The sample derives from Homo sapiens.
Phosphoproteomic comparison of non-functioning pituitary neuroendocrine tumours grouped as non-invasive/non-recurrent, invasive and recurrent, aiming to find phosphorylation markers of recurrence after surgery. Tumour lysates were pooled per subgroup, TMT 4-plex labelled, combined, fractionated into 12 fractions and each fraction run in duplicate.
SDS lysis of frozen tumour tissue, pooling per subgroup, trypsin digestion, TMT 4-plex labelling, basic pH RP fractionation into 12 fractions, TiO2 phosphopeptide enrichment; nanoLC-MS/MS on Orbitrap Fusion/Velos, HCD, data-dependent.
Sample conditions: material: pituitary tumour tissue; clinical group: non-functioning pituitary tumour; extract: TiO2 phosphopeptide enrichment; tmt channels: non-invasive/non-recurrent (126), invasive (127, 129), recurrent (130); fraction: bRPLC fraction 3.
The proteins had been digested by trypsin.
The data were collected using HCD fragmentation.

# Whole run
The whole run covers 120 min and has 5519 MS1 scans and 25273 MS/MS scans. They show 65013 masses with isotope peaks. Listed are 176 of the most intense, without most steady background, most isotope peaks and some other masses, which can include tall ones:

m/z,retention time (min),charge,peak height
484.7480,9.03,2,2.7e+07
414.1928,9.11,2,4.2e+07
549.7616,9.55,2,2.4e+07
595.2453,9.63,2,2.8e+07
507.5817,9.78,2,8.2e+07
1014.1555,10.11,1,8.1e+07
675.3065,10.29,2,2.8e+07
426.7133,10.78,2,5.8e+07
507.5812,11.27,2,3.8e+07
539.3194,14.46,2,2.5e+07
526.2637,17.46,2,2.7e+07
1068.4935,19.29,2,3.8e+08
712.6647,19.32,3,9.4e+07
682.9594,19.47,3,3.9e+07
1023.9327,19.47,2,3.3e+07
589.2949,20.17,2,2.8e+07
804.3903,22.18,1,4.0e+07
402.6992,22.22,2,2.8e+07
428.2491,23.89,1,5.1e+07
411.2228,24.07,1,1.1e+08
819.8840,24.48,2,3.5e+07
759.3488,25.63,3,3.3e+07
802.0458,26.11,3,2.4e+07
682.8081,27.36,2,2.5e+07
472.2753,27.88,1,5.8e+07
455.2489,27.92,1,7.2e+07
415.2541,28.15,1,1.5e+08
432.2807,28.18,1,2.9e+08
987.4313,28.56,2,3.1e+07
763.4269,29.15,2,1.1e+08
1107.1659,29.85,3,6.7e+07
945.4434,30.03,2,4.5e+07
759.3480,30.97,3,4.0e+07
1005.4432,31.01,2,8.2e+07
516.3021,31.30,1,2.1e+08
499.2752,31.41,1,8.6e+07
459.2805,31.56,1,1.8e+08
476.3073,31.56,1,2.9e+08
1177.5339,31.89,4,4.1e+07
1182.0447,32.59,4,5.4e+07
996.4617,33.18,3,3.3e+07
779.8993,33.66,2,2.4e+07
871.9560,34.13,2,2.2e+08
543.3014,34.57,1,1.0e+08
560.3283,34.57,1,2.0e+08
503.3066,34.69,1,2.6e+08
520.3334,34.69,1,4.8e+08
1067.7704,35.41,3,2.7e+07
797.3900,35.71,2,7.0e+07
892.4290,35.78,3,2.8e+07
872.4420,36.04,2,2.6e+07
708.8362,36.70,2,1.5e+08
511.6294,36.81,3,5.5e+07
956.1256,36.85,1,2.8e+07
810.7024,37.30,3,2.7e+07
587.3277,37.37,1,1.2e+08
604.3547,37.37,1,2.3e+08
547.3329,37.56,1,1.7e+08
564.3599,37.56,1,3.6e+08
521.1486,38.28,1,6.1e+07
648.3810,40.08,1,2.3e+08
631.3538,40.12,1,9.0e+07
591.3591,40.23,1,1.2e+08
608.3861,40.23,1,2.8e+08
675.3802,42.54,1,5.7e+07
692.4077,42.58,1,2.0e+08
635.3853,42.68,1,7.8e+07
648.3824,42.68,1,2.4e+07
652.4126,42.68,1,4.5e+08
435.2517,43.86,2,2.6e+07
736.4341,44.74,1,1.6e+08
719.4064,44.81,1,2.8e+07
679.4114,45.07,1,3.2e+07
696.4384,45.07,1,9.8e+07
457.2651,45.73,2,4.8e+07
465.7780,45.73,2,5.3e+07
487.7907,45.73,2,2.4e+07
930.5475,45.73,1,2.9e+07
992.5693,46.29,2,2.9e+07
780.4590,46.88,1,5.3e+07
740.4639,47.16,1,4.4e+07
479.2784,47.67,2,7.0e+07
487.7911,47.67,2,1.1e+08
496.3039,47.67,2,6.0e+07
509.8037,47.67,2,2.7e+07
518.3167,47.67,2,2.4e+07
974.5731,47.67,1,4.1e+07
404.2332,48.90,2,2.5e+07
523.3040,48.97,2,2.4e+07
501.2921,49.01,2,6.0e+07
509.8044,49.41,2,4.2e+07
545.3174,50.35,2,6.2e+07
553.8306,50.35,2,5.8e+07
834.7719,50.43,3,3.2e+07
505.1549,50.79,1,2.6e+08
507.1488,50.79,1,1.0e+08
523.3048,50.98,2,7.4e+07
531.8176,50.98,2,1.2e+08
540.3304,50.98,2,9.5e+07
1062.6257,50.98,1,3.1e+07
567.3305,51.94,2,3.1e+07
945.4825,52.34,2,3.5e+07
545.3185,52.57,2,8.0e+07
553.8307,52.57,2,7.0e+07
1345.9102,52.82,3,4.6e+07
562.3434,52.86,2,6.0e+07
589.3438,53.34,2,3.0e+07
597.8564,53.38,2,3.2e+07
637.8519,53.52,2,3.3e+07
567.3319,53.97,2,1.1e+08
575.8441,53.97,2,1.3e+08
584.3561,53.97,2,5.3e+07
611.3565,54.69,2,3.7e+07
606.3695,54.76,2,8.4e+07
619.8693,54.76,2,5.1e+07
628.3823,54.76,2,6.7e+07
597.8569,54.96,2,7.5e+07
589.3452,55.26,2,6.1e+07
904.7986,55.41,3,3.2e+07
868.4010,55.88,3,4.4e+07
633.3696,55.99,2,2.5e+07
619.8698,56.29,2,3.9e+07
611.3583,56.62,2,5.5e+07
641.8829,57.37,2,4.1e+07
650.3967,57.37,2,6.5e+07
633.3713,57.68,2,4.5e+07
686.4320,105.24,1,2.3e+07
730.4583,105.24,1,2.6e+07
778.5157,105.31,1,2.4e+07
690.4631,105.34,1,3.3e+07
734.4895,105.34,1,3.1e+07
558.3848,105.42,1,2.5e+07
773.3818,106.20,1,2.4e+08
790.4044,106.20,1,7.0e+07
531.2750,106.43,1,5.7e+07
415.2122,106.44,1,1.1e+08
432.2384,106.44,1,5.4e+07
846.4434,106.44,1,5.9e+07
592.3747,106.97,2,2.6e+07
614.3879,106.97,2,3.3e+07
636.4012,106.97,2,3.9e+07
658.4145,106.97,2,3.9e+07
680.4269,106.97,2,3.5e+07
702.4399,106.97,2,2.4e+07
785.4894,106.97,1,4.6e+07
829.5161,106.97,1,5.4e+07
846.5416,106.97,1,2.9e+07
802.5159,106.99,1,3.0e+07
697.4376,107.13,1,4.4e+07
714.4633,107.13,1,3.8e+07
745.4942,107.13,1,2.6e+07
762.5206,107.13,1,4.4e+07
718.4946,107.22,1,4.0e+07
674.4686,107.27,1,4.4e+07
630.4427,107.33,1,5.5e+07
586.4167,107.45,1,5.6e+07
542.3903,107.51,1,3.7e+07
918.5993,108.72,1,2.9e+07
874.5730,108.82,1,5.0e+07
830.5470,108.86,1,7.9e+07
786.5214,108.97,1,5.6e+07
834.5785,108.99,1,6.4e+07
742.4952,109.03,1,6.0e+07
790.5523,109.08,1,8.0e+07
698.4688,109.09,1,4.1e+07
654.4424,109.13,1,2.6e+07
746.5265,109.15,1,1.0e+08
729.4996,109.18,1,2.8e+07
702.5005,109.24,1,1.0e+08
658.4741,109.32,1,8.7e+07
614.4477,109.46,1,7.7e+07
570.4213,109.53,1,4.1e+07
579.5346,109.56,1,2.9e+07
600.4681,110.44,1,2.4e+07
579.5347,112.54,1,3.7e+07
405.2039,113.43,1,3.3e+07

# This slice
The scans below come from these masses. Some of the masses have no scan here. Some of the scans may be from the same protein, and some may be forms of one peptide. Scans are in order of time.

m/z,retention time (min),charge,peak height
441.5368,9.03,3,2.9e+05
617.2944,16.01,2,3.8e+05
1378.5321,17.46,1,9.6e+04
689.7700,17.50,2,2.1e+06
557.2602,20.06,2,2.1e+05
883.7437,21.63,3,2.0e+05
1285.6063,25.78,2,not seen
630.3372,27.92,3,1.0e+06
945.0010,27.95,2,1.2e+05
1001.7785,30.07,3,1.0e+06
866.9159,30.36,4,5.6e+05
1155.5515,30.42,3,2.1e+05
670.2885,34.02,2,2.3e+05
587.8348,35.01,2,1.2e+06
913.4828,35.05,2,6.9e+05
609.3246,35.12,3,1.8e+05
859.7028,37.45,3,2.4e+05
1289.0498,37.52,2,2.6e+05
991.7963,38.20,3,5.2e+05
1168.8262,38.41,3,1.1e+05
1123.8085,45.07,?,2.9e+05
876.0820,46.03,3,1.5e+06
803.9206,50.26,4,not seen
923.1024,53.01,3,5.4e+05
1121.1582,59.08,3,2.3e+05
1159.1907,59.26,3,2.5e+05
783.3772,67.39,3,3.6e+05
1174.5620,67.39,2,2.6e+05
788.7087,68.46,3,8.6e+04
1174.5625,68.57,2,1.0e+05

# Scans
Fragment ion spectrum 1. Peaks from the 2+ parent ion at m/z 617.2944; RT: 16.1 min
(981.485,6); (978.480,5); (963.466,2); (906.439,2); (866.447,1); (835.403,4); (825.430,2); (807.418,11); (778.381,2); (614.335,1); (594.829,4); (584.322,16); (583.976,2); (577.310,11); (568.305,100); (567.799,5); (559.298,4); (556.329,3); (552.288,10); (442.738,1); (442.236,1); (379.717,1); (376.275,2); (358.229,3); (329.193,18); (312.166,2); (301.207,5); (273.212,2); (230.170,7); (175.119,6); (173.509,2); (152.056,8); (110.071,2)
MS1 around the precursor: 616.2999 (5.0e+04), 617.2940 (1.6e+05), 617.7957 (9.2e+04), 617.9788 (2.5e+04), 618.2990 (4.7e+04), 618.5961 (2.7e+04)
Possible sequences: {"(+229.16)-AGPEPGS(+79.97)PGR": 0.99}
Peak labels: 175.119 -> y1 +R; 329.193 -> y3 +PG; 301.207 -> b1 +(+229.16)-A; 358.229 -> b2 +G; 584.322 -> b4 +PE; 312.166 -> y3-17; 552.288 -> y6-98; 778.381 -> y8-98; 835.403 -> y9-98; 807.418 -> b7-98; 273.212 -> a1; 556.329 -> a4; 568.305 -> precursor-98(2+); 230.170 -> cleaved tag

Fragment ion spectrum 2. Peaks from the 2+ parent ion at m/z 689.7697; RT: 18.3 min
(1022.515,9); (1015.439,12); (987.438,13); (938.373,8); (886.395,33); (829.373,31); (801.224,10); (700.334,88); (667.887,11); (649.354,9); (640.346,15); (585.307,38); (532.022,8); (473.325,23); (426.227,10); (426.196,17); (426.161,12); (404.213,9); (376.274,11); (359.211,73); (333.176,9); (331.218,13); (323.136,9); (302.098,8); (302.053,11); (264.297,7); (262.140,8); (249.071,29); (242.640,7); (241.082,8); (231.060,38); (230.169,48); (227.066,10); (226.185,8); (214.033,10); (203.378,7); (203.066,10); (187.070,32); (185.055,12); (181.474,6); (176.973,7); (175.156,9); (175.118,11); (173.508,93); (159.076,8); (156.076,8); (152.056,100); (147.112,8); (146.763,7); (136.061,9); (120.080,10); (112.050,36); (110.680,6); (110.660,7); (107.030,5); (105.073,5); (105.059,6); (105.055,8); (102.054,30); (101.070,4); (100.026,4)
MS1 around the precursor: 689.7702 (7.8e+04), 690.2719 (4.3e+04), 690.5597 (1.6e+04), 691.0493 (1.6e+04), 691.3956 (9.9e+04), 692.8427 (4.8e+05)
Possible sequences: {"(+229.16)-EPEDEGEDDD": 0.99}
Peak labels: 249.071 -> y2 +DD; 359.211 -> b1 +(+229.16)-E; 585.307 -> b3 +PE; 700.334 -> b4 +D; 829.373 -> b5 +E; 886.395 -> b6 +G; 1015.439 -> b7 +E; 231.060 -> y2-18; 331.218 -> a1; 987.438 -> a7; 302.098 -> internal DEG; 102.054 -> immonium E; 230.169 -> cleaved tag

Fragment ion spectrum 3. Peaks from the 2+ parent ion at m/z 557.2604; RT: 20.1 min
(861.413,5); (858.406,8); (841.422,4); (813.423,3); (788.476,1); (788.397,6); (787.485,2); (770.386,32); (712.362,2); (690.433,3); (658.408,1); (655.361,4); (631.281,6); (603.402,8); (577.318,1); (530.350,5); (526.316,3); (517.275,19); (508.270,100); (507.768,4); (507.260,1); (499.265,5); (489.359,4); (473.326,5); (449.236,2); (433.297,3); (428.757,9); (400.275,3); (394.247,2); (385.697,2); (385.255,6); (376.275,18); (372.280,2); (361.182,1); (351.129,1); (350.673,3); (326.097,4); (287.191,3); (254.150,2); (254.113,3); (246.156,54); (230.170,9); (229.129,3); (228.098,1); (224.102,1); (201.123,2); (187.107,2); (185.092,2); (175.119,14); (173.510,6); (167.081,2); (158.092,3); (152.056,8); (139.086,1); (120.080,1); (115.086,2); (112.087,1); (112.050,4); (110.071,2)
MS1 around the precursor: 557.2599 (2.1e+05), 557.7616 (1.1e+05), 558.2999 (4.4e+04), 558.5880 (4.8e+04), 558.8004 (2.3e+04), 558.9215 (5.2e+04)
Possible sequences: {"(+229.16)-GIGS(+79.97)EDAR": 0.99}
Peak labels: 175.119 -> y1 +R; 246.156 -> y2 +A; 361.182 -> y3 +D; 287.191 -> b1 +(+229.16)-G; 400.275 -> b2 +I; 158.092 -> y1-17; 229.129 -> y2-17; 526.316 -> b4-98; 655.361 -> b5-98; 770.386 -> b6-98; 841.422 -> b7-98; 372.280 -> a2; 508.270 -> precursor-98(2+); 112.087 -> immonium R-17; 230.170 -> cleaved tag

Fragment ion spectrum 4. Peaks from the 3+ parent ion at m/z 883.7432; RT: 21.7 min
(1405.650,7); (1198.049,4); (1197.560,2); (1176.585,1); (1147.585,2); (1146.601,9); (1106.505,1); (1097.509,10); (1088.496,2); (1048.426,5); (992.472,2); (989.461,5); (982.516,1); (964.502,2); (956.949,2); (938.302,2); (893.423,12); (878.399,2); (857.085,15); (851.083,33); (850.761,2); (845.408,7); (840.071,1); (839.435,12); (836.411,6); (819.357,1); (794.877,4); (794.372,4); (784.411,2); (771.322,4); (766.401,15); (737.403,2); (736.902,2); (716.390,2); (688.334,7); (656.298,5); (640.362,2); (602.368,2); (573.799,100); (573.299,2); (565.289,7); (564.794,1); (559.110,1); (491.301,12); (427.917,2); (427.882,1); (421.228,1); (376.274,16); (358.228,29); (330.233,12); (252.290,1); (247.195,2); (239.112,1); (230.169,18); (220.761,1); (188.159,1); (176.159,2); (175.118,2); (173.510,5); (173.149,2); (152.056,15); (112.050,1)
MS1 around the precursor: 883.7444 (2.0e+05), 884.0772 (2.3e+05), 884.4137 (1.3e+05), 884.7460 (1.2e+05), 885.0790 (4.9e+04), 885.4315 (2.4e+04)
Possible sequences: {"(+229.16)-QPGQGS(+79.97)PTPDNDPGRETDDK(+229.16)": 0.80, "(+229.16)-QPGQGSPT(+79.97)PDNDPGRETDDK(+229.16)": 0.10}
Peak labels (top candidate): 376.274 -> y1 +K(+229.16); 491.301 -> y2 +D; 836.411 -> y5 +ETD; 1146.601 -> y8 +PGR; 573.799 -> y8(2+); 688.334 -> y10(2+) +ND; 794.372 -> y12(2+) +PD; 893.423 -> y14(2+) +PT; 358.228 -> b1 +(+229.16)-Q; 640.362 -> b4 +PGQ; 564.794 -> y8-18(2+); 565.289 -> y8-17(2+); 1097.509 -> y19-98(2+); 766.401 -> b6-98; 964.502 -> b8-98; 1176.585 -> b10-98; 1405.650 -> b12-98; 1088.496 -> b19-98(2+); 330.233 -> a1; 851.083 -> precursor-98(3+); 656.298 -> internal PGRETD; 230.169 -> cleaved tag; 794.877 -> y12(2+) isotope

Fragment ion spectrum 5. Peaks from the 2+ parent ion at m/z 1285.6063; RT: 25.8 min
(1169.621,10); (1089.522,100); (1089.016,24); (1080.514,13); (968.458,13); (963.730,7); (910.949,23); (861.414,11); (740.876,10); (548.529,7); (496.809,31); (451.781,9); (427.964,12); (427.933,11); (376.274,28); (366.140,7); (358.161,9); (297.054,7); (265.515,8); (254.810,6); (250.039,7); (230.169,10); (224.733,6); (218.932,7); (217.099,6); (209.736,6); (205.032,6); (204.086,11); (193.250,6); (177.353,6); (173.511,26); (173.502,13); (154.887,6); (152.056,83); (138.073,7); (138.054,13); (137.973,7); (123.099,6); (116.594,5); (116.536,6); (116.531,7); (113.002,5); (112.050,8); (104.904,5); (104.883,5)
Possible sequences: unassigned

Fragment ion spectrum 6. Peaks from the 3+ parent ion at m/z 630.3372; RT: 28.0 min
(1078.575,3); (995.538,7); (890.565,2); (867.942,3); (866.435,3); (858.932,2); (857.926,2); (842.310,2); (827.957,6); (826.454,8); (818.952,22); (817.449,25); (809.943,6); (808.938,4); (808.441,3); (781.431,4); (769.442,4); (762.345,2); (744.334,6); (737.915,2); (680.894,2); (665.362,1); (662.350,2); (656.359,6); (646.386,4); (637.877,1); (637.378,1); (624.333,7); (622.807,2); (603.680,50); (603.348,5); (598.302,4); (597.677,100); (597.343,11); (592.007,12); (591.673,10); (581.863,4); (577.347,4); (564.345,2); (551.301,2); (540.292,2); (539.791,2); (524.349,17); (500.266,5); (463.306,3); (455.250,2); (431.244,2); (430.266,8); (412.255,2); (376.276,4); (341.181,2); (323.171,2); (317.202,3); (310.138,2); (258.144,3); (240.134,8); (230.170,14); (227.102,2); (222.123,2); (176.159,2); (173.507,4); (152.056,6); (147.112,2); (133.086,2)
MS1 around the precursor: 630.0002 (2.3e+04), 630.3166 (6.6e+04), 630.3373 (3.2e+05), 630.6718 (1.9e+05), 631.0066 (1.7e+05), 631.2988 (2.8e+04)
Possible sequences: {"(+229.16)-SNS(+79.97)EDK(+229.16)LNSK(+229.16)": 0.99}
Peak labels: 376.276 -> y1 +K(+229.16); 463.306 -> y2 +S; 577.347 -> y3 +N; 524.349 -> y5(2+) +K(+229.16)L; 581.863 -> y6(2+) +D; 646.386 -> y7(2+) +E; 317.202 -> b1 +(+229.16)-S; 431.244 -> b2 +N; 842.310 -> b5 +S(+79.97)ED; 637.378 -> y7-18(2+); 680.894 -> y8-98(2+); 737.915 -> y9-98(2+); 500.266 -> b3-98; 744.334 -> b5-98; 551.301 -> b6-98(2+); 597.677 -> precursor-98(3+); 624.333 -> precursor-18(3+); 230.170 -> cleaved tag; 637.877 -> y7-18(2+) isotope

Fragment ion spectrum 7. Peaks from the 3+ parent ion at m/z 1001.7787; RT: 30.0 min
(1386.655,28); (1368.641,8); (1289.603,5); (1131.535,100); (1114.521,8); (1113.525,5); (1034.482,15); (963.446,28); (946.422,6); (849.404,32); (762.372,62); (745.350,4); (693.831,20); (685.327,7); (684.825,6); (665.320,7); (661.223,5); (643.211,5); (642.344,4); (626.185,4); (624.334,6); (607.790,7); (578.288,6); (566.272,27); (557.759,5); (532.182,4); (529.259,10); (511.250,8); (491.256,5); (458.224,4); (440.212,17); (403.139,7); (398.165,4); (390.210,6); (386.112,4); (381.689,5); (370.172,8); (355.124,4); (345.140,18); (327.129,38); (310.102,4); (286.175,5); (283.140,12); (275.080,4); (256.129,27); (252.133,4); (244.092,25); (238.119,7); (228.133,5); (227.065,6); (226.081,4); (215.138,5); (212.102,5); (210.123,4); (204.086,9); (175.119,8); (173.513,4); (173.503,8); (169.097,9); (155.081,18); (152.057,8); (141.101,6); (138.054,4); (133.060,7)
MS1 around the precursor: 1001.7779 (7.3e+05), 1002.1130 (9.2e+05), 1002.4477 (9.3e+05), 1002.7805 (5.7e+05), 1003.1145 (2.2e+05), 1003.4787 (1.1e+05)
Possible sequences: {"DQTIALEEC(+57.02)NQEGEPGTPANSPSSTSQR": 0.99}
Peak labels: 175.119 -> y1 +R; 390.210 -> y3 +SQ; 491.256 -> y4 +T; 578.288 -> y5 +S; 665.320 -> y6 +S; 762.372 -> y7 +P; 381.689 -> y7(2+); 849.404 -> y8 +S; 963.446 -> y9 +N; 1034.482 -> y10 +A; 1131.535 -> y11 +P; 566.272 -> y11(2+); 1289.603 -> y13 +GT; 1386.655 -> y14 +P; 693.831 -> y14(2+); 244.092 -> b2 +DQ; 345.140 -> b3 +T; 458.224 -> b4 +I; 529.259 -> b5 +A; 642.344 -> b6 +L; 745.350 -> y7-17; 946.422 -> y9-17; 1113.525 -> y11-18; 557.759 -> y11-17(2+); 607.790 -> y12-18(2+); 1368.641 -> y14-18; 684.825 -> y14-18(2+); 226.081 -> b2-18; 227.065 -> b2-17; 327.129 -> b3-18; 440.212 -> b4-18; 511.250 -> b5-18; 624.334 -> b6-18; 141.101 -> internal PA-28; 155.081 -> internal PG; 169.097 -> internal PA; 215.138 -> internal TI; 238.119 -> internal PGT-18; 256.129 -> internal PGT; 275.080 -> internal C(+57.02)N; 283.140 -> internal PAN; 286.175 -> internal TIA; 370.172 -> internal PANS; 403.139 -> internal C(+57.02)NQ; 532.182 -> internal EC(+57.02)NQ; 685.327 -> y14-18(2+) isotope

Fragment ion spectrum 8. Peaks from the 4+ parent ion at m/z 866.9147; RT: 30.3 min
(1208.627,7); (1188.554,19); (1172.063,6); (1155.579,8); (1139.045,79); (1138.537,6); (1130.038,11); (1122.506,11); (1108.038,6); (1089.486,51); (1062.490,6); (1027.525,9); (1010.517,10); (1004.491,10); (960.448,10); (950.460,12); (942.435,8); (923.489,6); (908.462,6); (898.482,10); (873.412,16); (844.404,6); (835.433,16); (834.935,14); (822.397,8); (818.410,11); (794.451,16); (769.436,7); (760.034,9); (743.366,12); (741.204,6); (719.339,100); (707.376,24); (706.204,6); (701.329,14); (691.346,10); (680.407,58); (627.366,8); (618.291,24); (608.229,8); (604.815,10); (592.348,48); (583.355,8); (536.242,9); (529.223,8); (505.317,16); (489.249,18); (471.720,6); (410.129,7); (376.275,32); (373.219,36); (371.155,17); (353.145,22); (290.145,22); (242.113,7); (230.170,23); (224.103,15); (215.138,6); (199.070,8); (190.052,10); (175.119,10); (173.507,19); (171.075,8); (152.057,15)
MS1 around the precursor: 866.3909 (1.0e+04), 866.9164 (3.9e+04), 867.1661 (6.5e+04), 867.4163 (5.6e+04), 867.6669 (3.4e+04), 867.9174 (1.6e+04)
Possible sequences: {"(+229.16)-SGDETPGSEVPGDK(+229.16)AAEEQGDDQDSEK(+229.16)": 0.99}
Peak labels: 376.275 -> y1 +K(+229.16); 505.317 -> y2 +E; 592.348 -> y3 +S; 707.376 -> y4 +D; 835.433 -> y5 +Q; 950.460 -> y6 +D; 1122.506 -> y8 +GD; 1004.491 -> y14(2+); 1139.045 -> y17(2+) +PGD; 489.249 -> b3 +(+229.16)-SGD; 618.291 -> b4 +E; 719.339 -> b5 +T; 873.412 -> b7 +PG; 960.448 -> b8 +S; 1089.486 -> b9 +E; 1188.554 -> b10 +V; 1108.038 -> b18(2+); 1172.063 -> b19(2+) +Q; 818.410 -> y5-17; 1130.038 -> y17-18(2+); 701.329 -> b5-18; 942.435 -> b8-18; 691.346 -> a5; 224.103 -> internal PGS-18; 242.113 -> internal PGS; 371.155 -> internal PGSE; 627.366 -> internal PGDK(+229.16); 769.436 -> internal PGDK(+229.16)AA; 230.170 -> cleaved tag

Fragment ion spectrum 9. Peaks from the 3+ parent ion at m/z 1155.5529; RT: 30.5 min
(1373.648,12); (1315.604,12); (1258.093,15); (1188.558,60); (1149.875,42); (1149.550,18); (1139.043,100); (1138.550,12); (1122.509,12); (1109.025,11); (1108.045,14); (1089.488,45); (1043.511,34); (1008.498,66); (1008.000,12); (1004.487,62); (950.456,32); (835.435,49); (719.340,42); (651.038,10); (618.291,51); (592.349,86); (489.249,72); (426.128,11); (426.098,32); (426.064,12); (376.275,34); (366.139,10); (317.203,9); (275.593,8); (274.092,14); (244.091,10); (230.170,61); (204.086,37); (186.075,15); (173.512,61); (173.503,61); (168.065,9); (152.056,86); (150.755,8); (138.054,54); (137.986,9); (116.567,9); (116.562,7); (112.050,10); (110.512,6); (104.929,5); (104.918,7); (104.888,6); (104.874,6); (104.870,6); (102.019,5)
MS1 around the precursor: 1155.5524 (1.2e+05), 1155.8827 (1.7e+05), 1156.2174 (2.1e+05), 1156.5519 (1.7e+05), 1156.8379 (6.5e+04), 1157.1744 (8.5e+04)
The same neutral mass as scan 8, at another charge and at about the same time. Shared peaks include that scan's b18(2+), y1, y3, y5, y6, y8, y14(2+) and y17(2+).
Possible sequences: {"(+229.16)-SGDETPGSEVPGDK(+229.16)AAEEQGDDQDSEK(+229.16)": 0.99}
Peak labels: 376.275 -> y1 +K(+229.16); 592.349 -> y3 +SE; 835.435 -> y5 +QD; 950.456 -> y6 +D; 1122.509 -> y8 +GD; 1004.487 -> y14(2+); 1139.043 -> y17(2+) +PGD; 1373.648 -> y22(2+); 317.203 -> b1 +(+229.16)-S; 489.249 -> b3 +GD; 618.291 -> b4 +E; 719.340 -> b5 +T; 1089.488 -> b9; 1188.558 -> b10 +V; 1043.511 -> b17(2+); 1108.045 -> b18(2+) +E; 1258.093 -> b21(2+) +QGD; 1315.604 -> b22(2+) +D; 1149.550 -> precursor-18(3+); 1149.875 -> precursor-17(3+); 244.091 -> internal DQ; 230.170 -> cleaved tag

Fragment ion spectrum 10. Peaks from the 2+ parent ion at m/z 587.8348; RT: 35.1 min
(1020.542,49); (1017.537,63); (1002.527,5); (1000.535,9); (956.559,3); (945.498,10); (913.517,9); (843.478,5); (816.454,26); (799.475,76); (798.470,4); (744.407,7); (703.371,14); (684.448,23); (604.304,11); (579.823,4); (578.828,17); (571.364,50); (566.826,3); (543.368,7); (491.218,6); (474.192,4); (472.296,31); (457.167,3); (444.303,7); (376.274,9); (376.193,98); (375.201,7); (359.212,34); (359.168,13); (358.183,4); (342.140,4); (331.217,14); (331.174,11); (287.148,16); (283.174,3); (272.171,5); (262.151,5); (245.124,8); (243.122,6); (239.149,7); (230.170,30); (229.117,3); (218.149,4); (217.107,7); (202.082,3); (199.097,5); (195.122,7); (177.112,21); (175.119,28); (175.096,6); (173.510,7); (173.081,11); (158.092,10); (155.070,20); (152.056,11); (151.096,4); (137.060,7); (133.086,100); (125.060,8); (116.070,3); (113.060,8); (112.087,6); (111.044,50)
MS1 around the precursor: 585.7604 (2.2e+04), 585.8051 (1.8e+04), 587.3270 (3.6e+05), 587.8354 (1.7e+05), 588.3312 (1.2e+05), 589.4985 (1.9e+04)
Possible sequences: {"(+229.16)-ELVLDNSR": 0.99}
Peak labels: 175.119 -> y1 +R; 262.151 -> y2 +S; 376.193 -> y3 +N; 491.218 -> y4 +D; 604.304 -> y5 +L; 703.371 -> y6 +V; 816.454 -> y7 +L; 359.212 -> b1 +(+229.16)-E; 472.296 -> b2 +L; 571.364 -> b3 +V; 684.448 -> b4 +L; 799.475 -> b5 +D; 913.517 -> b6 +N; 158.092 -> y1-17; 245.124 -> y2-17; 358.183 -> y3-18; 359.168 -> y3-17; 474.192 -> y4-17; 331.217 -> a1; 444.303 -> a2; 543.368 -> a3; 578.828 -> precursor-18(2+); 202.082 -> internal NS; 229.117 -> internal LD; 112.087 -> immonium R-17; 230.170 -> cleaved tag

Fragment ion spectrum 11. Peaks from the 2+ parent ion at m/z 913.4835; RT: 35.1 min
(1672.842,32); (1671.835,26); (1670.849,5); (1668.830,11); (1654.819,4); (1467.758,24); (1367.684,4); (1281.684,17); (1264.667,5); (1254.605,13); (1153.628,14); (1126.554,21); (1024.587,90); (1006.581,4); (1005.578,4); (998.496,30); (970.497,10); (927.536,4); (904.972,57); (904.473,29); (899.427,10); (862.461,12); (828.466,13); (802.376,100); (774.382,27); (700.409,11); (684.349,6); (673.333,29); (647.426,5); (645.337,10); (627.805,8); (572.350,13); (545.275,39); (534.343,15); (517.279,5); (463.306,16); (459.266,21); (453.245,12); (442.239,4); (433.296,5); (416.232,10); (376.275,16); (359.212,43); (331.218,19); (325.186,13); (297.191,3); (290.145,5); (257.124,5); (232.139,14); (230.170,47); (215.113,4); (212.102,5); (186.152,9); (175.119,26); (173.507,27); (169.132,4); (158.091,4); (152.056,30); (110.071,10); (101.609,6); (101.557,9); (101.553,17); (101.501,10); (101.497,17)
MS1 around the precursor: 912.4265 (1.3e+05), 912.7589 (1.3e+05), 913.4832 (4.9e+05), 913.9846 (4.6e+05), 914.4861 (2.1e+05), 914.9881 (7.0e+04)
Possible sequences: {"(+229.16)-EGEQEPVQQLGAVGR": 0.99}
Peak labels: 175.119 -> y1 +R; 232.139 -> y2 +G; 459.266 -> y5 +GAV; 572.350 -> y6 +L; 700.409 -> y7 +Q; 828.466 -> y8 +Q; 927.536 -> y9 +V; 1024.587 -> y10 +P; 1153.628 -> y11 +E; 1281.684 -> y12 +Q; 1467.758 -> y14 +GE; 359.212 -> b1 +(+229.16)-E; 416.232 -> b2 +G; 545.275 -> b3 +E; 673.333 -> b4 +Q; 802.376 -> b5 +E; 899.427 -> b6 +P; 998.496 -> b7 +V; 1126.554 -> b8 +Q; 1254.605 -> b9 +Q; 1367.684 -> b10 +L; 158.091 -> y1-17; 215.113 -> y2-17; 442.239 -> y5-17; 1264.667 -> y12-17; 331.218 -> a1; 517.279 -> a3; 645.337 -> a4; 774.382 -> a5; 970.497 -> a7; 904.473 -> precursor-18(2+); 904.972 -> precursor-17(2+); 257.124 -> internal QQ; 325.186 -> internal PVQ; 453.245 -> internal PVQQ; 230.170 -> cleaved tag

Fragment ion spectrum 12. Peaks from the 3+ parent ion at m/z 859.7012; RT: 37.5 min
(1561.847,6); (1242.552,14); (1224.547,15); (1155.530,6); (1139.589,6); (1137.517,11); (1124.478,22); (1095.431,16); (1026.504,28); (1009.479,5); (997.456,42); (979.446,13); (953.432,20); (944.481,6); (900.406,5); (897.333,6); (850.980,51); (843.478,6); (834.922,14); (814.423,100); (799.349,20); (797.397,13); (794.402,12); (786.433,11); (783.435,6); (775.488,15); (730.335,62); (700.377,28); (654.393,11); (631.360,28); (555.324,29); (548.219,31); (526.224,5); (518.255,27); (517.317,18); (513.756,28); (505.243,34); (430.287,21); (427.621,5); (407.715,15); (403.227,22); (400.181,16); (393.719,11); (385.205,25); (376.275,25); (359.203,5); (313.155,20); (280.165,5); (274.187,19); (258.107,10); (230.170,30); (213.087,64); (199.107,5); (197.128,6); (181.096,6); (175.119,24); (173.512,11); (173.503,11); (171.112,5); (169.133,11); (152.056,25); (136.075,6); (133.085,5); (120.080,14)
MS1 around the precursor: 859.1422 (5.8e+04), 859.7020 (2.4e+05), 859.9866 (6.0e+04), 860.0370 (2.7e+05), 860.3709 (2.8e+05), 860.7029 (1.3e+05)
Possible sequences: {"(+229.16)-SLSNS(+79.97)NPDISGTPTS(+79.97)PDDEVR": 0.99}
Peak labels: 175.119 -> y1 +R; 274.187 -> y2 +V; 403.227 -> y3 +E; 518.255 -> y4 +D; 730.335 -> y6 +PD; 897.333 -> y7 +S(+79.97); 1095.431 -> y9 +PT; 548.219 -> y9(2+); 430.287 -> b2 +(+229.16)-SL; 517.317 -> b3 +S; 631.360 -> b4 +N; 1124.478 -> b8; 799.349 -> y7-98; 400.181 -> y7-98(2+); 900.406 -> y8-98; 997.456 -> y9-98; 1155.530 -> y11-98; 1242.552 -> y12-98; 700.377 -> b5-98; 814.423 -> b6-98; 1026.504 -> b8-98; 1139.589 -> b9-98; 171.112 -> internal TP-28; 181.096 -> internal TP-18; 199.107 -> internal TP; 213.087 -> internal PD; 230.170 -> cleaved tag

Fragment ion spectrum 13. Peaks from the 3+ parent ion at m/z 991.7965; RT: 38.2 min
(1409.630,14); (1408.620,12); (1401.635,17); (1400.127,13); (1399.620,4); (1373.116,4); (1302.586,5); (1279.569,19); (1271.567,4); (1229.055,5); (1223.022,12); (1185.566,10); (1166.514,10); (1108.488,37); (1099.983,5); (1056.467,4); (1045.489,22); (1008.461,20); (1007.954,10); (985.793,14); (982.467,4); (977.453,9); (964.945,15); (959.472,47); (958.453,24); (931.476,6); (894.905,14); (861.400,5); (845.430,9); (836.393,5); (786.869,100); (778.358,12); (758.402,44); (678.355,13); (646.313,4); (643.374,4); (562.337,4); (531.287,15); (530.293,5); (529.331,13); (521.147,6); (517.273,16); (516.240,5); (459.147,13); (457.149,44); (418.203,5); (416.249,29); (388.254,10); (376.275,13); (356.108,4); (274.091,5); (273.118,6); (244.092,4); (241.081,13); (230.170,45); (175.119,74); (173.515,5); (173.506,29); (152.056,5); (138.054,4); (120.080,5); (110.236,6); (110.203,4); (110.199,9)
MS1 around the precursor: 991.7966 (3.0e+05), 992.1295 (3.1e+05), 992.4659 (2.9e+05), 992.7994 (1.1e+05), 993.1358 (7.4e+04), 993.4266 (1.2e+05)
Possible sequences: {"(+229.16)-WLNDSNPETDNRQESPSQENIDR": 0.99}
Peak labels: 175.119 -> y1 +R; 517.273 -> y4 +NID; 646.313 -> y5 +E; 861.400 -> y7 +SQ; 958.453 -> y8 +P; 1045.489 -> y9 +S; 1302.586 -> y11 +QE; 786.869 -> y13(2+) +NR; 894.905 -> y15(2+) +TD; 1007.954 -> y17(2+) +PE; 1108.488 -> y19(2+) +SN; 1223.022 -> y21(2+) +ND; 1279.569 -> y22(2+) +L; 416.249 -> b1 +(+229.16)-W; 529.331 -> b2 +L; 643.374 -> b3 +N; 758.402 -> b4 +D; 845.430 -> b5 +S; 959.472 -> b6 +N; 1185.566 -> b8 +PE; 1401.635 -> b10 +TD; 836.393 -> b12(2+) +NR; 964.945 -> b14(2+) +QE; 1008.461 -> b15(2+) +S; 1229.055 -> b19(2+); 1400.127 -> b22(2+) +NID; 273.118 -> y2-17; 778.358 -> y13-17(2+); 1056.467 -> y18-17(2+); 1099.983 -> y19-17(2+); 388.254 -> a1; 931.476 -> a6; 985.793 -> precursor-18(3+); 244.092 -> internal EN; 230.170 -> cleaved tag

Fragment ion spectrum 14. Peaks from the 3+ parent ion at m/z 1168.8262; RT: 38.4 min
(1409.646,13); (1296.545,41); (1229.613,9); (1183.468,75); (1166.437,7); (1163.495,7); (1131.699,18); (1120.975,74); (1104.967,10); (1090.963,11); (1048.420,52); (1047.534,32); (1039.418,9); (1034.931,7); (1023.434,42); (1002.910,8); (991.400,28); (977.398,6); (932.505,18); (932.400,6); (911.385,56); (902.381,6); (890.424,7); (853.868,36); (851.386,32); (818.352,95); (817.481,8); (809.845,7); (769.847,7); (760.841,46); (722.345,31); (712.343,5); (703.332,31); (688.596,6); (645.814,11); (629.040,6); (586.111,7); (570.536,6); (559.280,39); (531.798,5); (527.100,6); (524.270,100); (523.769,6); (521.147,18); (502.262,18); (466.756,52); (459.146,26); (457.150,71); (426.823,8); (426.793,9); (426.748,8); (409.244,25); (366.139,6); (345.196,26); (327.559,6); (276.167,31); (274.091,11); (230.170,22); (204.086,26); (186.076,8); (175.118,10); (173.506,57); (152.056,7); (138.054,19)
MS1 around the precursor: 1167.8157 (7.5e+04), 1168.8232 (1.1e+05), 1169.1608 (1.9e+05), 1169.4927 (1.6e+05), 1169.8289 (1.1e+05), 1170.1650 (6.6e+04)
Possible sequences: {"(+229.16)-DK(+229.16)DDDGGEDDDAN(+0.98)C(+57.02)NLIC(+57.02)GDEYGPETR": 0.95}
Peak labels: 175.118 -> y1 +R; 276.167 -> y2 +T; 502.262 -> y4 +PE; 559.280 -> y5 +G; 722.345 -> y6 +Y; 851.386 -> y7 +E; 1023.434 -> y9 +GD; 1183.468 -> y10 +C(+57.02); 1296.545 -> y11 +I; 1409.646 -> y12 +L; 345.196 -> b1 +(+229.16)-D; 817.481 -> b3 +K(+229.16)D; 409.244 -> b3(2+); 932.505 -> b4 +D; 466.756 -> b4(2+); 1047.534 -> b5 +D; 524.270 -> b5(2+); 645.814 -> b8(2+) +GGE; 703.332 -> b9(2+) +D; 760.841 -> b10(2+) +D; 818.352 -> b11(2+) +D; 853.868 -> b12(2+) +A; 911.385 -> b13(2+) +N(+0.98); 991.400 -> b14(2+) +C(+57.02); 1048.420 -> b15(2+) +N; 1104.967 -> b16(2+) +L; 1166.437 -> y10-17; 809.845 -> b11-17(2+); 902.381 -> b13-18(2+); 1039.418 -> b15-18(2+); 230.170 -> cleaved tag

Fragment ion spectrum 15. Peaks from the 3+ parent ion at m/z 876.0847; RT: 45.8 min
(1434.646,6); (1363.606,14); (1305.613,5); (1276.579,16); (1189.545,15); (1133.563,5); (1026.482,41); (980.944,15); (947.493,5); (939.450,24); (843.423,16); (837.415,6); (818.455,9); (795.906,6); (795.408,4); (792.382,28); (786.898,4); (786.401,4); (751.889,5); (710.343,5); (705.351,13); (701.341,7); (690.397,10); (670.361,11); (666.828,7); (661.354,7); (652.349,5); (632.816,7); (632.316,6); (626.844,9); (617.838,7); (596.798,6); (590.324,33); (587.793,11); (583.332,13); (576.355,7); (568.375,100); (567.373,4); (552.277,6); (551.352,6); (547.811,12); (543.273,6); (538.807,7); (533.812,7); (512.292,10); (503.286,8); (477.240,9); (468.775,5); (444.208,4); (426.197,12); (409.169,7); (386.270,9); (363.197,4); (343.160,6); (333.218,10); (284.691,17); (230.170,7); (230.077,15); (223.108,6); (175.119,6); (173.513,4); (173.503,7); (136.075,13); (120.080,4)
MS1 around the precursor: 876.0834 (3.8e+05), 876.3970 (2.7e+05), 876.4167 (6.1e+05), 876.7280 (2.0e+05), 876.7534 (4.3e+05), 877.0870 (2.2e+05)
Possible sequences: {"(+229.16)-RLS(+79.97)PPSSSAASSYSFSDLNSTR": 0.99}
Peak labels: 175.119 -> y1 +R; 363.197 -> y3 +ST; 477.240 -> y4 +N; 590.324 -> y5 +L; 705.351 -> y6 +D; 792.382 -> y7 +S; 939.450 -> y8 +F; 1026.482 -> y9 +S; 1189.545 -> y10 +Y; 1276.579 -> y11 +S; 1363.606 -> y12 +S; 1434.646 -> y13 +A; 980.944 -> y19(2+); 386.270 -> b1 +(+229.16)-R; 947.493 -> b6; 596.798 -> b9(2+) +SSA; 632.316 -> b10(2+) +A; 568.375 -> b3-98; 284.691 -> b3-98(2+); 333.218 -> b4-98(2+); 468.775 -> b7-98(2+); 512.292 -> b8-98(2+); 552.277 -> b8-18(2+); 547.811 -> b9-98(2+); 587.793 -> b9-18(2+); 583.332 -> b10-98(2+); 626.844 -> b11-98(2+); 666.828 -> b11-18(2+); 670.361 -> b12-98(2+); 710.343 -> b12-18(2+); 751.889 -> b13-98(2+); 795.408 -> b14-98(2+); 843.423 -> precursor-98(3+); 343.160 -> internal DLN; 409.169 -> internal ASSY; 120.080 -> immonium F; 136.075 -> immonium Y; 230.170 -> cleaved tag; 632.816 -> b10(2+) isotope; 795.906 -> b14-98(2+) isotope

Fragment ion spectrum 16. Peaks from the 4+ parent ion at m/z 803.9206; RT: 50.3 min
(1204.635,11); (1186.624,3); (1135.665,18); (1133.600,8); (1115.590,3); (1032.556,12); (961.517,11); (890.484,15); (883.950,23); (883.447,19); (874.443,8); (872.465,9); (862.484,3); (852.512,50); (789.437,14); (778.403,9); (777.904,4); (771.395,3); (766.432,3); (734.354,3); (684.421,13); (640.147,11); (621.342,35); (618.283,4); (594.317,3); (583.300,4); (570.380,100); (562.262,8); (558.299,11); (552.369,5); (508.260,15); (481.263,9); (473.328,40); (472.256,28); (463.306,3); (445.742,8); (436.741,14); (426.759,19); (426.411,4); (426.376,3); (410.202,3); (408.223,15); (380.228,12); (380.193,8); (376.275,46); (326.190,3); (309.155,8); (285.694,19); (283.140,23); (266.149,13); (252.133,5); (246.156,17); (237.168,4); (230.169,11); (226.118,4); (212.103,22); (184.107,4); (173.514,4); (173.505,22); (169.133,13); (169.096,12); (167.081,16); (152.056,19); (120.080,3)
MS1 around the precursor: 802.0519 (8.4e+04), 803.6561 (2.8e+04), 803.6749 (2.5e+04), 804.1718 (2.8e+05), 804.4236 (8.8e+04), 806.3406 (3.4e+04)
Possible sequences: {"(+229.16)-YDIPATAATATS(+79.97)PTPNPVPSVPANPPK(+229.16)": 0.70, "(+229.16)-YDIPATAATATSPT(+79.97)PNPVPSVPANPPK(+229.16)": 0.20, "(+229.16)-YDIPATAATAT(+79.97)SPTPNPVPSVPANPPK(+229.16)": 0.05}
Peak labels (top candidate): 376.275 -> y1 +K(+229.16); 473.328 -> y2 +P; 237.168 -> y2(2+); 570.380 -> y3 +P; 285.694 -> y3(2+); 684.421 -> y4 +N; 852.512 -> y6 +PA; 426.759 -> y6(2+); 1135.665 -> y9 +PSV; 508.260 -> b2 +(+229.16)-YD; 621.342 -> b3 +I; 789.437 -> b5 +PA; 890.484 -> b6 +T; 961.517 -> b7 +A; 1032.556 -> b8 +A; 1133.600 -> b9 +T; 1204.635 -> b10 +A; 552.369 -> y3-18; 862.484 -> y15-17(2+); 872.465 -> b6-18; 1115.590 -> b9-18; 1186.624 -> b10-18; 169.096 -> internal PA; 184.107 -> internal PN-28; 212.103 -> internal PN; 283.140 -> internal PAN; 309.155 -> internal PNP; 380.193 -> internal PANP; 408.223 -> internal PNPV; 410.202 -> internal PTPN; 230.169 -> cleaved tag

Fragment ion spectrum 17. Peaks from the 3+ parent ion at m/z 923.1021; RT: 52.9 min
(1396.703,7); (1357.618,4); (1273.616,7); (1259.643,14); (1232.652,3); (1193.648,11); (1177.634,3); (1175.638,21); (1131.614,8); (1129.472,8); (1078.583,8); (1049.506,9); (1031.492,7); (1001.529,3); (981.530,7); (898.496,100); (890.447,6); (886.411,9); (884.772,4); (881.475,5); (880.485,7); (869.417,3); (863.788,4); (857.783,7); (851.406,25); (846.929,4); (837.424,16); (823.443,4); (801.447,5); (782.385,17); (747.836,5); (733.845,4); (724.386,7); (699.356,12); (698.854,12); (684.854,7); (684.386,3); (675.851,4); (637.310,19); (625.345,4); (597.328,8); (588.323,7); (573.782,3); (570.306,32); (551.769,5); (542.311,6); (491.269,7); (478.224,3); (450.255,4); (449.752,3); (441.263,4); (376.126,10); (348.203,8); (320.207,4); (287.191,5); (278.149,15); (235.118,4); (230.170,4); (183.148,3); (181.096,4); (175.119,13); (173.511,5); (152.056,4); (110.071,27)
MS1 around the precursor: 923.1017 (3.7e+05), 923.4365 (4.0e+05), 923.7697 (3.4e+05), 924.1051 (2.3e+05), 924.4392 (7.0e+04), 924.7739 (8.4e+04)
Possible sequences: {"(+229.16)-GPGEPDSPT(+79.97)PLHPPT(+79.97)PPILSTDR": 0.60, "(+229.16)-GPGEPDS(+79.97)PTPLHPPT(+79.97)PPILSTDR": 0.35}
Peak labels (top candidate): 175.119 -> y1 +R; 478.224 -> y4 +STD; 801.447 -> y7 +PIL; 898.496 -> y8 +P; 449.752 -> y8(2+); 1273.616 -> y11 +PPT(+79.97); 637.310 -> y11(2+); 287.191 -> b1 +(+229.16)-G; 441.263 -> b3 +PG; 570.306 -> b4 +E; 782.385 -> b6 +PD; 869.417 -> b7 +S; 1357.618 -> b11; 747.836 -> b12(2+) +H; 880.485 -> y8-18; 881.475 -> y8-17; 981.530 -> y9-98; 491.269 -> y9-98(2+); 1078.583 -> y10-98; 1175.638 -> y11-98; 588.323 -> y11-98(2+); 851.406 -> b7-18; 1049.506 -> b9-98; 1129.472 -> b9-18; 1259.643 -> b11-98; 1396.703 -> b12-98; 698.854 -> b12-98(2+); 886.411 -> b15-98(2+); 542.311 -> a4; 890.447 -> precursor-98(3+); 235.118 -> internal HP; 348.203 -> internal PLH; 376.126 -> internal PT(+79.97)P; 110.071 -> immonium H; 230.170 -> cleaved tag; 450.255 -> y8(2+) isotope; 699.356 -> b12-98(2+) isotope

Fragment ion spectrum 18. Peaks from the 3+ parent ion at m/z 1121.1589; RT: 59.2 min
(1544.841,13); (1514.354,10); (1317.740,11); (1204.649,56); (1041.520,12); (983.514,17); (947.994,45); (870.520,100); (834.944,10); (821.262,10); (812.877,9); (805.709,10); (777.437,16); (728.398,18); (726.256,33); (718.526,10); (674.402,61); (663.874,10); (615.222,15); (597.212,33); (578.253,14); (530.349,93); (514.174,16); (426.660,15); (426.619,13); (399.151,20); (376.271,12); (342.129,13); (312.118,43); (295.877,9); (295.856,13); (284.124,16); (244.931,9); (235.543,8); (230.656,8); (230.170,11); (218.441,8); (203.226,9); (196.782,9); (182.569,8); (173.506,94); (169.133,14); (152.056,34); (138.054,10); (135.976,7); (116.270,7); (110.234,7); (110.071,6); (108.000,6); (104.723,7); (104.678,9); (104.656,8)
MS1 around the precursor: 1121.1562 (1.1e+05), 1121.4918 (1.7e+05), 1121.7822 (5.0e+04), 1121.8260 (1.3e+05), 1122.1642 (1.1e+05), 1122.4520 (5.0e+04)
Possible sequences: {"(+42.01)-AS(+79.97)ESDTEEFYDAPEDVHLGGGYPVGSPGK(+229.16)": 0.55, "(+42.01)-ASES(+79.97)DTEEFYDAPEDVHLGGGYPVGSPGK(+229.16)": 0.35}
Peak labels (top candidate): 376.271 -> y1 +K(+229.16); 530.349 -> y3 +PG; 674.402 -> y5 +GS; 870.520 -> y7 +PV; 1204.649 -> y11; 1317.740 -> y12 +L; 777.437 -> y14(2+) +VH; 834.944 -> y15(2+) +D; 947.994 -> y17(2+) +PE; 983.514 -> y18(2+) +A; 312.118 -> b3-98; 399.151 -> b4-98; 514.174 -> b5-98; 615.222 -> b6-98; 284.124 -> internal DAP; 342.129 -> internal PED; 578.253 -> internal PEDVH; 110.071 -> immonium H; 230.170 -> cleaved tag

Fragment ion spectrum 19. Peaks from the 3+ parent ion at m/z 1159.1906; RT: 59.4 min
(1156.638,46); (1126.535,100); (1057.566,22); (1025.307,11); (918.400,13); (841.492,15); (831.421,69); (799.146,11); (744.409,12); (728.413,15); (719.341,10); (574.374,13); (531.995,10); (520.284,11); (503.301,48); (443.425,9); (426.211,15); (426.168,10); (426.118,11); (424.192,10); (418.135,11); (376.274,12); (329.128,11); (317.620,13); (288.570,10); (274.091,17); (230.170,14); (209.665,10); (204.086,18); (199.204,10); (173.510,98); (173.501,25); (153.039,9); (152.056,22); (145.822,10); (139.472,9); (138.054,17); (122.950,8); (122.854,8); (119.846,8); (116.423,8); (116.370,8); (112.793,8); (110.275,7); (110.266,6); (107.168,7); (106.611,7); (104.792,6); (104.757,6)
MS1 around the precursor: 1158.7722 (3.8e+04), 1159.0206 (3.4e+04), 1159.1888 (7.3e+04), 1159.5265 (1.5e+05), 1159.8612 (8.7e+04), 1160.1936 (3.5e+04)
Possible sequences: {"(+229.16)-ATTPQLTDVS(+79.97)EDLDQQS(+79.97)LPSEPEETLSR": 0.25, "(+229.16)-ATTPQLTDVSEDLDQQS(+79.97)LPS(+79.97)EPEETLSR": 0.20, "(+229.16)-ATTPQLTDVS(+79.97)EDLDQQSLPS(+79.97)EPEETLSR": 0.10, "something unlisted": 0.45}
Peak labels (top candidate): 831.421 -> y7; 503.301 -> b3 +(+229.16)-ATT; 728.413 -> b5 +PQ; 841.492 -> b6 +L; 1057.566 -> b8 +TD; 1156.638 -> b9 +V; 1126.535 -> precursor-98(3+); 230.170 -> cleaved tag

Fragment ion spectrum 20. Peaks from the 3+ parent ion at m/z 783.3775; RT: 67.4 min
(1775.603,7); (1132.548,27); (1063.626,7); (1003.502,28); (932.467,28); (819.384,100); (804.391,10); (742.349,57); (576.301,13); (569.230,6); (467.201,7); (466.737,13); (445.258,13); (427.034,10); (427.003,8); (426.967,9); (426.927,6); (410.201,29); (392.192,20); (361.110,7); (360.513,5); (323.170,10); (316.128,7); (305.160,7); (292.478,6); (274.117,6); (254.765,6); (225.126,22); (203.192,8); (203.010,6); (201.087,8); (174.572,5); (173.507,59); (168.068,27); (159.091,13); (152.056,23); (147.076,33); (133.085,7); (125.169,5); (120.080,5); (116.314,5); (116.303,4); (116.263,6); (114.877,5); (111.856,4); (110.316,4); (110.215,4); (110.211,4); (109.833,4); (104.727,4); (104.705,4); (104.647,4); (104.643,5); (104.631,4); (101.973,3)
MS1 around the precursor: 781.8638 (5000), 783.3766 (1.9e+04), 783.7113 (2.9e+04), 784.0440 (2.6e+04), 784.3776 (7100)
Possible sequences: {"(+229.16)-GSAMQDLAEVNNFPPQSWQ": 0.90}
Peak labels: 147.076 -> y1 +Q; 742.349 -> y6; 445.258 -> b3 +(+229.16)-GSA; 576.301 -> b4 +M; 819.384 -> b6 +QD; 932.467 -> b7 +L; 1003.502 -> b8 +A; 1132.548 -> b9 +E; 316.128 -> y2-17; 201.087 -> internal AE; 274.117 -> internal SW; 323.170 -> internal PPQ; 410.201 -> internal PPQS; 120.080 -> immonium F; 159.091 -> immonium W

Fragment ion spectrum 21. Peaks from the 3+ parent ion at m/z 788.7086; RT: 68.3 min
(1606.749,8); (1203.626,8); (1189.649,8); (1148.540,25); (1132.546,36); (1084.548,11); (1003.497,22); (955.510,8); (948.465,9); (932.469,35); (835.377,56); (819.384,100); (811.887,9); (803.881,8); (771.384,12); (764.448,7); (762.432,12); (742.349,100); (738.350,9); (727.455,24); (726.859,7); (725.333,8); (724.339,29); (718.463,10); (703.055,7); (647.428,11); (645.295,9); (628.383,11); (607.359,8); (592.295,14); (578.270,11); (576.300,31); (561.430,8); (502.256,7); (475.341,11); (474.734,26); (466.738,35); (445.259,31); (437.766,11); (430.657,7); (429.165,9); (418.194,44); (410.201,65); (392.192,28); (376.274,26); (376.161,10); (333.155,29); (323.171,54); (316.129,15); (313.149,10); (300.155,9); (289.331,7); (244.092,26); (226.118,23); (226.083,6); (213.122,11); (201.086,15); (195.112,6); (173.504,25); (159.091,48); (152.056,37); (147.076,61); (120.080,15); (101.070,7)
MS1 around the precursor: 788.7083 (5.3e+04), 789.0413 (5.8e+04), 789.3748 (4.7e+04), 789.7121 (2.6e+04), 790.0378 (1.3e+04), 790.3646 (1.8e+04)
Compared with scan 20, this peptide measures about 15.99 Da heavier. The peaks in common include that scan's b3, y1 and y6. Moved by the same mass: that scan's b4 to 592.295, b6 to 835.377, b7 to 948.465, b9 to 1148.540.
Possible sequences: {"(+229.16)-GSAM(+15.99)QDLAEVNNFPPQSWQ": 0.99}
Peak labels: 147.076 -> y1 +Q; 333.155 -> y2 +W; 645.295 -> y5 +PQS; 742.349 -> y6 +P; 445.259 -> b3 +(+229.16)-GSA; 592.295 -> b4 +M(+15.99); 835.377 -> b6 +QD; 948.465 -> b7 +L; 1148.540 -> b9 +AE; 316.129 -> y2-17; 724.339 -> y6-18; 771.384 -> b6-64; 1084.548 -> b9-64; 300.155 -> internal DLA; 313.149 -> internal PQS; 323.171 -> internal PPQ; 376.161 -> internal NNF; 410.201 -> internal PPQS; 101.070 -> immonium Q; 120.080 -> immonium F; 159.091 -> immonium W

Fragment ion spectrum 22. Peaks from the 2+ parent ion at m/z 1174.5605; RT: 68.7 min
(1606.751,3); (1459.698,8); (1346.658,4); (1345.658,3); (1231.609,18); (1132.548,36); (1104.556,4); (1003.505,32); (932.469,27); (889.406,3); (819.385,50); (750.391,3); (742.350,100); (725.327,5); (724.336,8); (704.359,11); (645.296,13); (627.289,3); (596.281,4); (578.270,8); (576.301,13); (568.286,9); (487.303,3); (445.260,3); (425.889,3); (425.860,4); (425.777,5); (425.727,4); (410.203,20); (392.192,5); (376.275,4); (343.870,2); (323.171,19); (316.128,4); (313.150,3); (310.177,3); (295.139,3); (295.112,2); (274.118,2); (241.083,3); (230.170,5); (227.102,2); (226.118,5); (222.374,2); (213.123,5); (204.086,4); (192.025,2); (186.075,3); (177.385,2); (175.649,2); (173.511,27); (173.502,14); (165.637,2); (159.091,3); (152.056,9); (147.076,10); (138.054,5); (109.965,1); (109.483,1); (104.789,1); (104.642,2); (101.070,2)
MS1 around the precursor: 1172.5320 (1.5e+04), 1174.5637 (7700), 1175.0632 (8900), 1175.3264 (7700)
Same neutral mass as scan 20, in a different charge state. The peaks in common include scan 20's b3, b4, b6, b7, b8, b9, y1 and y6.
Possible sequences: {"(+229.16)-GSAMQDLAEVNNFPPQSWQ": 0.99}
Peak labels: 147.076 -> y1 +Q; 645.296 -> y5; 742.350 -> y6 +P; 445.260 -> b3 +(+229.16)-GSA; 576.301 -> b4 +M; 704.359 -> b5 +Q; 819.385 -> b6 +D; 932.469 -> b7 +L; 1003.505 -> b8 +A; 1132.548 -> b9 +E; 1231.609 -> b10 +V; 1345.658 -> b11 +N; 1459.698 -> b12 +N; 316.128 -> y2-17; 627.289 -> y5-18; 724.336 -> y6-18; 725.327 -> y6-17; 1104.556 -> a9; 226.118 -> internal PQ; 274.118 -> internal SW; 295.139 -> internal PQS-18; 313.150 -> internal PQS; 323.171 -> internal PPQ; 410.203 -> internal PPQS; 596.281 -> internal PPQSW; 101.070 -> immonium Q; 159.091 -> immonium W; 230.170 -> cleaved tag; 1346.658 -> b11 isotope

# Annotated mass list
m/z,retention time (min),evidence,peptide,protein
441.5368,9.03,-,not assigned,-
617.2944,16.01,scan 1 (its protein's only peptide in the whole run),(+229.16)-AGPEPGS(+79.97)PGR,VPS37D (rests on one peptide)
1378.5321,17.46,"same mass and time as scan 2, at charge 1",(+229.16)-EPEDEGEDDD,ANP32A
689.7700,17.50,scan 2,(+229.16)-EPEDEGEDDD,ANP32A
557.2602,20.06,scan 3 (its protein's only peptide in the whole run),(+229.16)-GIGS(+79.97)EDAR,CFDP1 (rests on one peptide)
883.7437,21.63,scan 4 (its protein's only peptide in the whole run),(+229.16)-QPGQGS(+79.97)PTPDNDPGRETDDK(+229.16) (site uncertain),ZC3H6 (rests on one peptide)
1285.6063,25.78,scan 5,not assigned,-
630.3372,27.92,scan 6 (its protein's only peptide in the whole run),(+229.16)-SNS(+79.97)EDK(+229.16)LNSK(+229.16),SLK (rests on one peptide)
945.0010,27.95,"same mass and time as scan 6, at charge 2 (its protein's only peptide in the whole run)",(+229.16)-SNS(+79.97)EDK(+229.16)LNSK(+229.16),SLK (rests on one peptide)
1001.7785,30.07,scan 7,DQTIALEEC(+57.02)NQEGEPGTPANSPSSTSQR,IGSF1
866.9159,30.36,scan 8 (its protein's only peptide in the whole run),(+229.16)-SGDETPGSEVPGDK(+229.16)AAEEQGDDQDSEK(+229.16),HNRNPUL2 (rests on one peptide)
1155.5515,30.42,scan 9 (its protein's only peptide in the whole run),(+229.16)-SGDETPGSEVPGDK(+229.16)AAEEQGDDQDSEK(+229.16),HNRNPUL2 (rests on one peptide)
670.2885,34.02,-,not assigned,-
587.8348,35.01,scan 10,(+229.16)-ELVLDNSR,ANP32A
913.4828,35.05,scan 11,(+229.16)-EGEQEPVQQLGAVGR,IGSF1
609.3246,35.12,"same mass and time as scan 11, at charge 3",(+229.16)-EGEQEPVQQLGAVGR,IGSF1
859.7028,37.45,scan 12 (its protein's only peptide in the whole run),(+229.16)-SLSNS(+79.97)NPDISGTPTS(+79.97)PDDEVR,DOCK7 (rests on one peptide)
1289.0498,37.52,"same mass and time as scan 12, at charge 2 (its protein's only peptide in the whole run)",(+229.16)-SLSNS(+79.97)NPDISGTPTS(+79.97)PDDEVR,DOCK7 (rests on one peptide)
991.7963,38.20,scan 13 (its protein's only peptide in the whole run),(+229.16)-WLNDSNPETDNRQESPSQENIDR,NUB1 (rests on one peptide)
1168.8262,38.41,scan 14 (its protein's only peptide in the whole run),(+229.16)-DK(+229.16)DDDGGEDDDAN(+0.98)C(+57.02)NLIC(+57.02)GDEYGPETR,DHX9 (rests on one peptide)
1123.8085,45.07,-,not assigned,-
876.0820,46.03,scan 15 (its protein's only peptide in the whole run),(+229.16)-RLS(+79.97)PPSSSAASSYSFSDLNSTR,EMD (rests on one peptide)
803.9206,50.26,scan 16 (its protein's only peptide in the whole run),(+229.16)-YDIPATAATATS(+79.97)PTPNPVPSVPANPPK(+229.16) (site uncertain),HCFC1 (rests on one peptide)
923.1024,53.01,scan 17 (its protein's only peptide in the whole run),(+229.16)-GPGEPDSPT(+79.97)PLHPPT(+79.97)PPILSTDR (site uncertain),KMT2A (rests on one peptide)
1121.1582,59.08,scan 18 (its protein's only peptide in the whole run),(+42.01)-AS(+79.97)ESDTEEFYDAPEDVHLGGGYPVGSPGK(+229.16) (site uncertain),WDR44 (rests on one peptide)
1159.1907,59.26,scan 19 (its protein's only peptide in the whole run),(+229.16)-ATTPQLTDVS(+79.97)EDLDQQS(+79.97)LPSEPEETLSR (only a guess),"RETREG2, if the peptide is right (rests on one peptide)"
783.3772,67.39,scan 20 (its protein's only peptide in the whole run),(+229.16)-GSAMQDLAEVNNFPPQSWQ,AP1G1 (rests on one peptide)
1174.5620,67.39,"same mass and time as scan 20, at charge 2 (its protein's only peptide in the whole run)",(+229.16)-GSAMQDLAEVNNFPPQSWQ,AP1G1 (rests on one peptide)
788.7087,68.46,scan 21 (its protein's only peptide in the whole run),(+229.16)-GSAM(+15.99)QDLAEVNNFPPQSWQ,AP1G1 (rests on one peptide)
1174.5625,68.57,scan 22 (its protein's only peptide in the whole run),(+229.16)-GSAMQDLAEVNNFPPQSWQ,AP1G1 (rests on one peptide)

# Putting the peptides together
- Scans 2 and 10: 2 peptides of Acidic leucine-rich nuclear phosphoprotein 32 family member A (ANP32A, P39687). These scans cover residues 21-28 and 240-249 of its 249 residues.
- Scans 7 and 11: 2 peptides of Immunoglobulin superfamily member 1 (IGSF1, Q8N6C5). These scans cover residues 717-731 and 1300-1327 of its 1336 residues.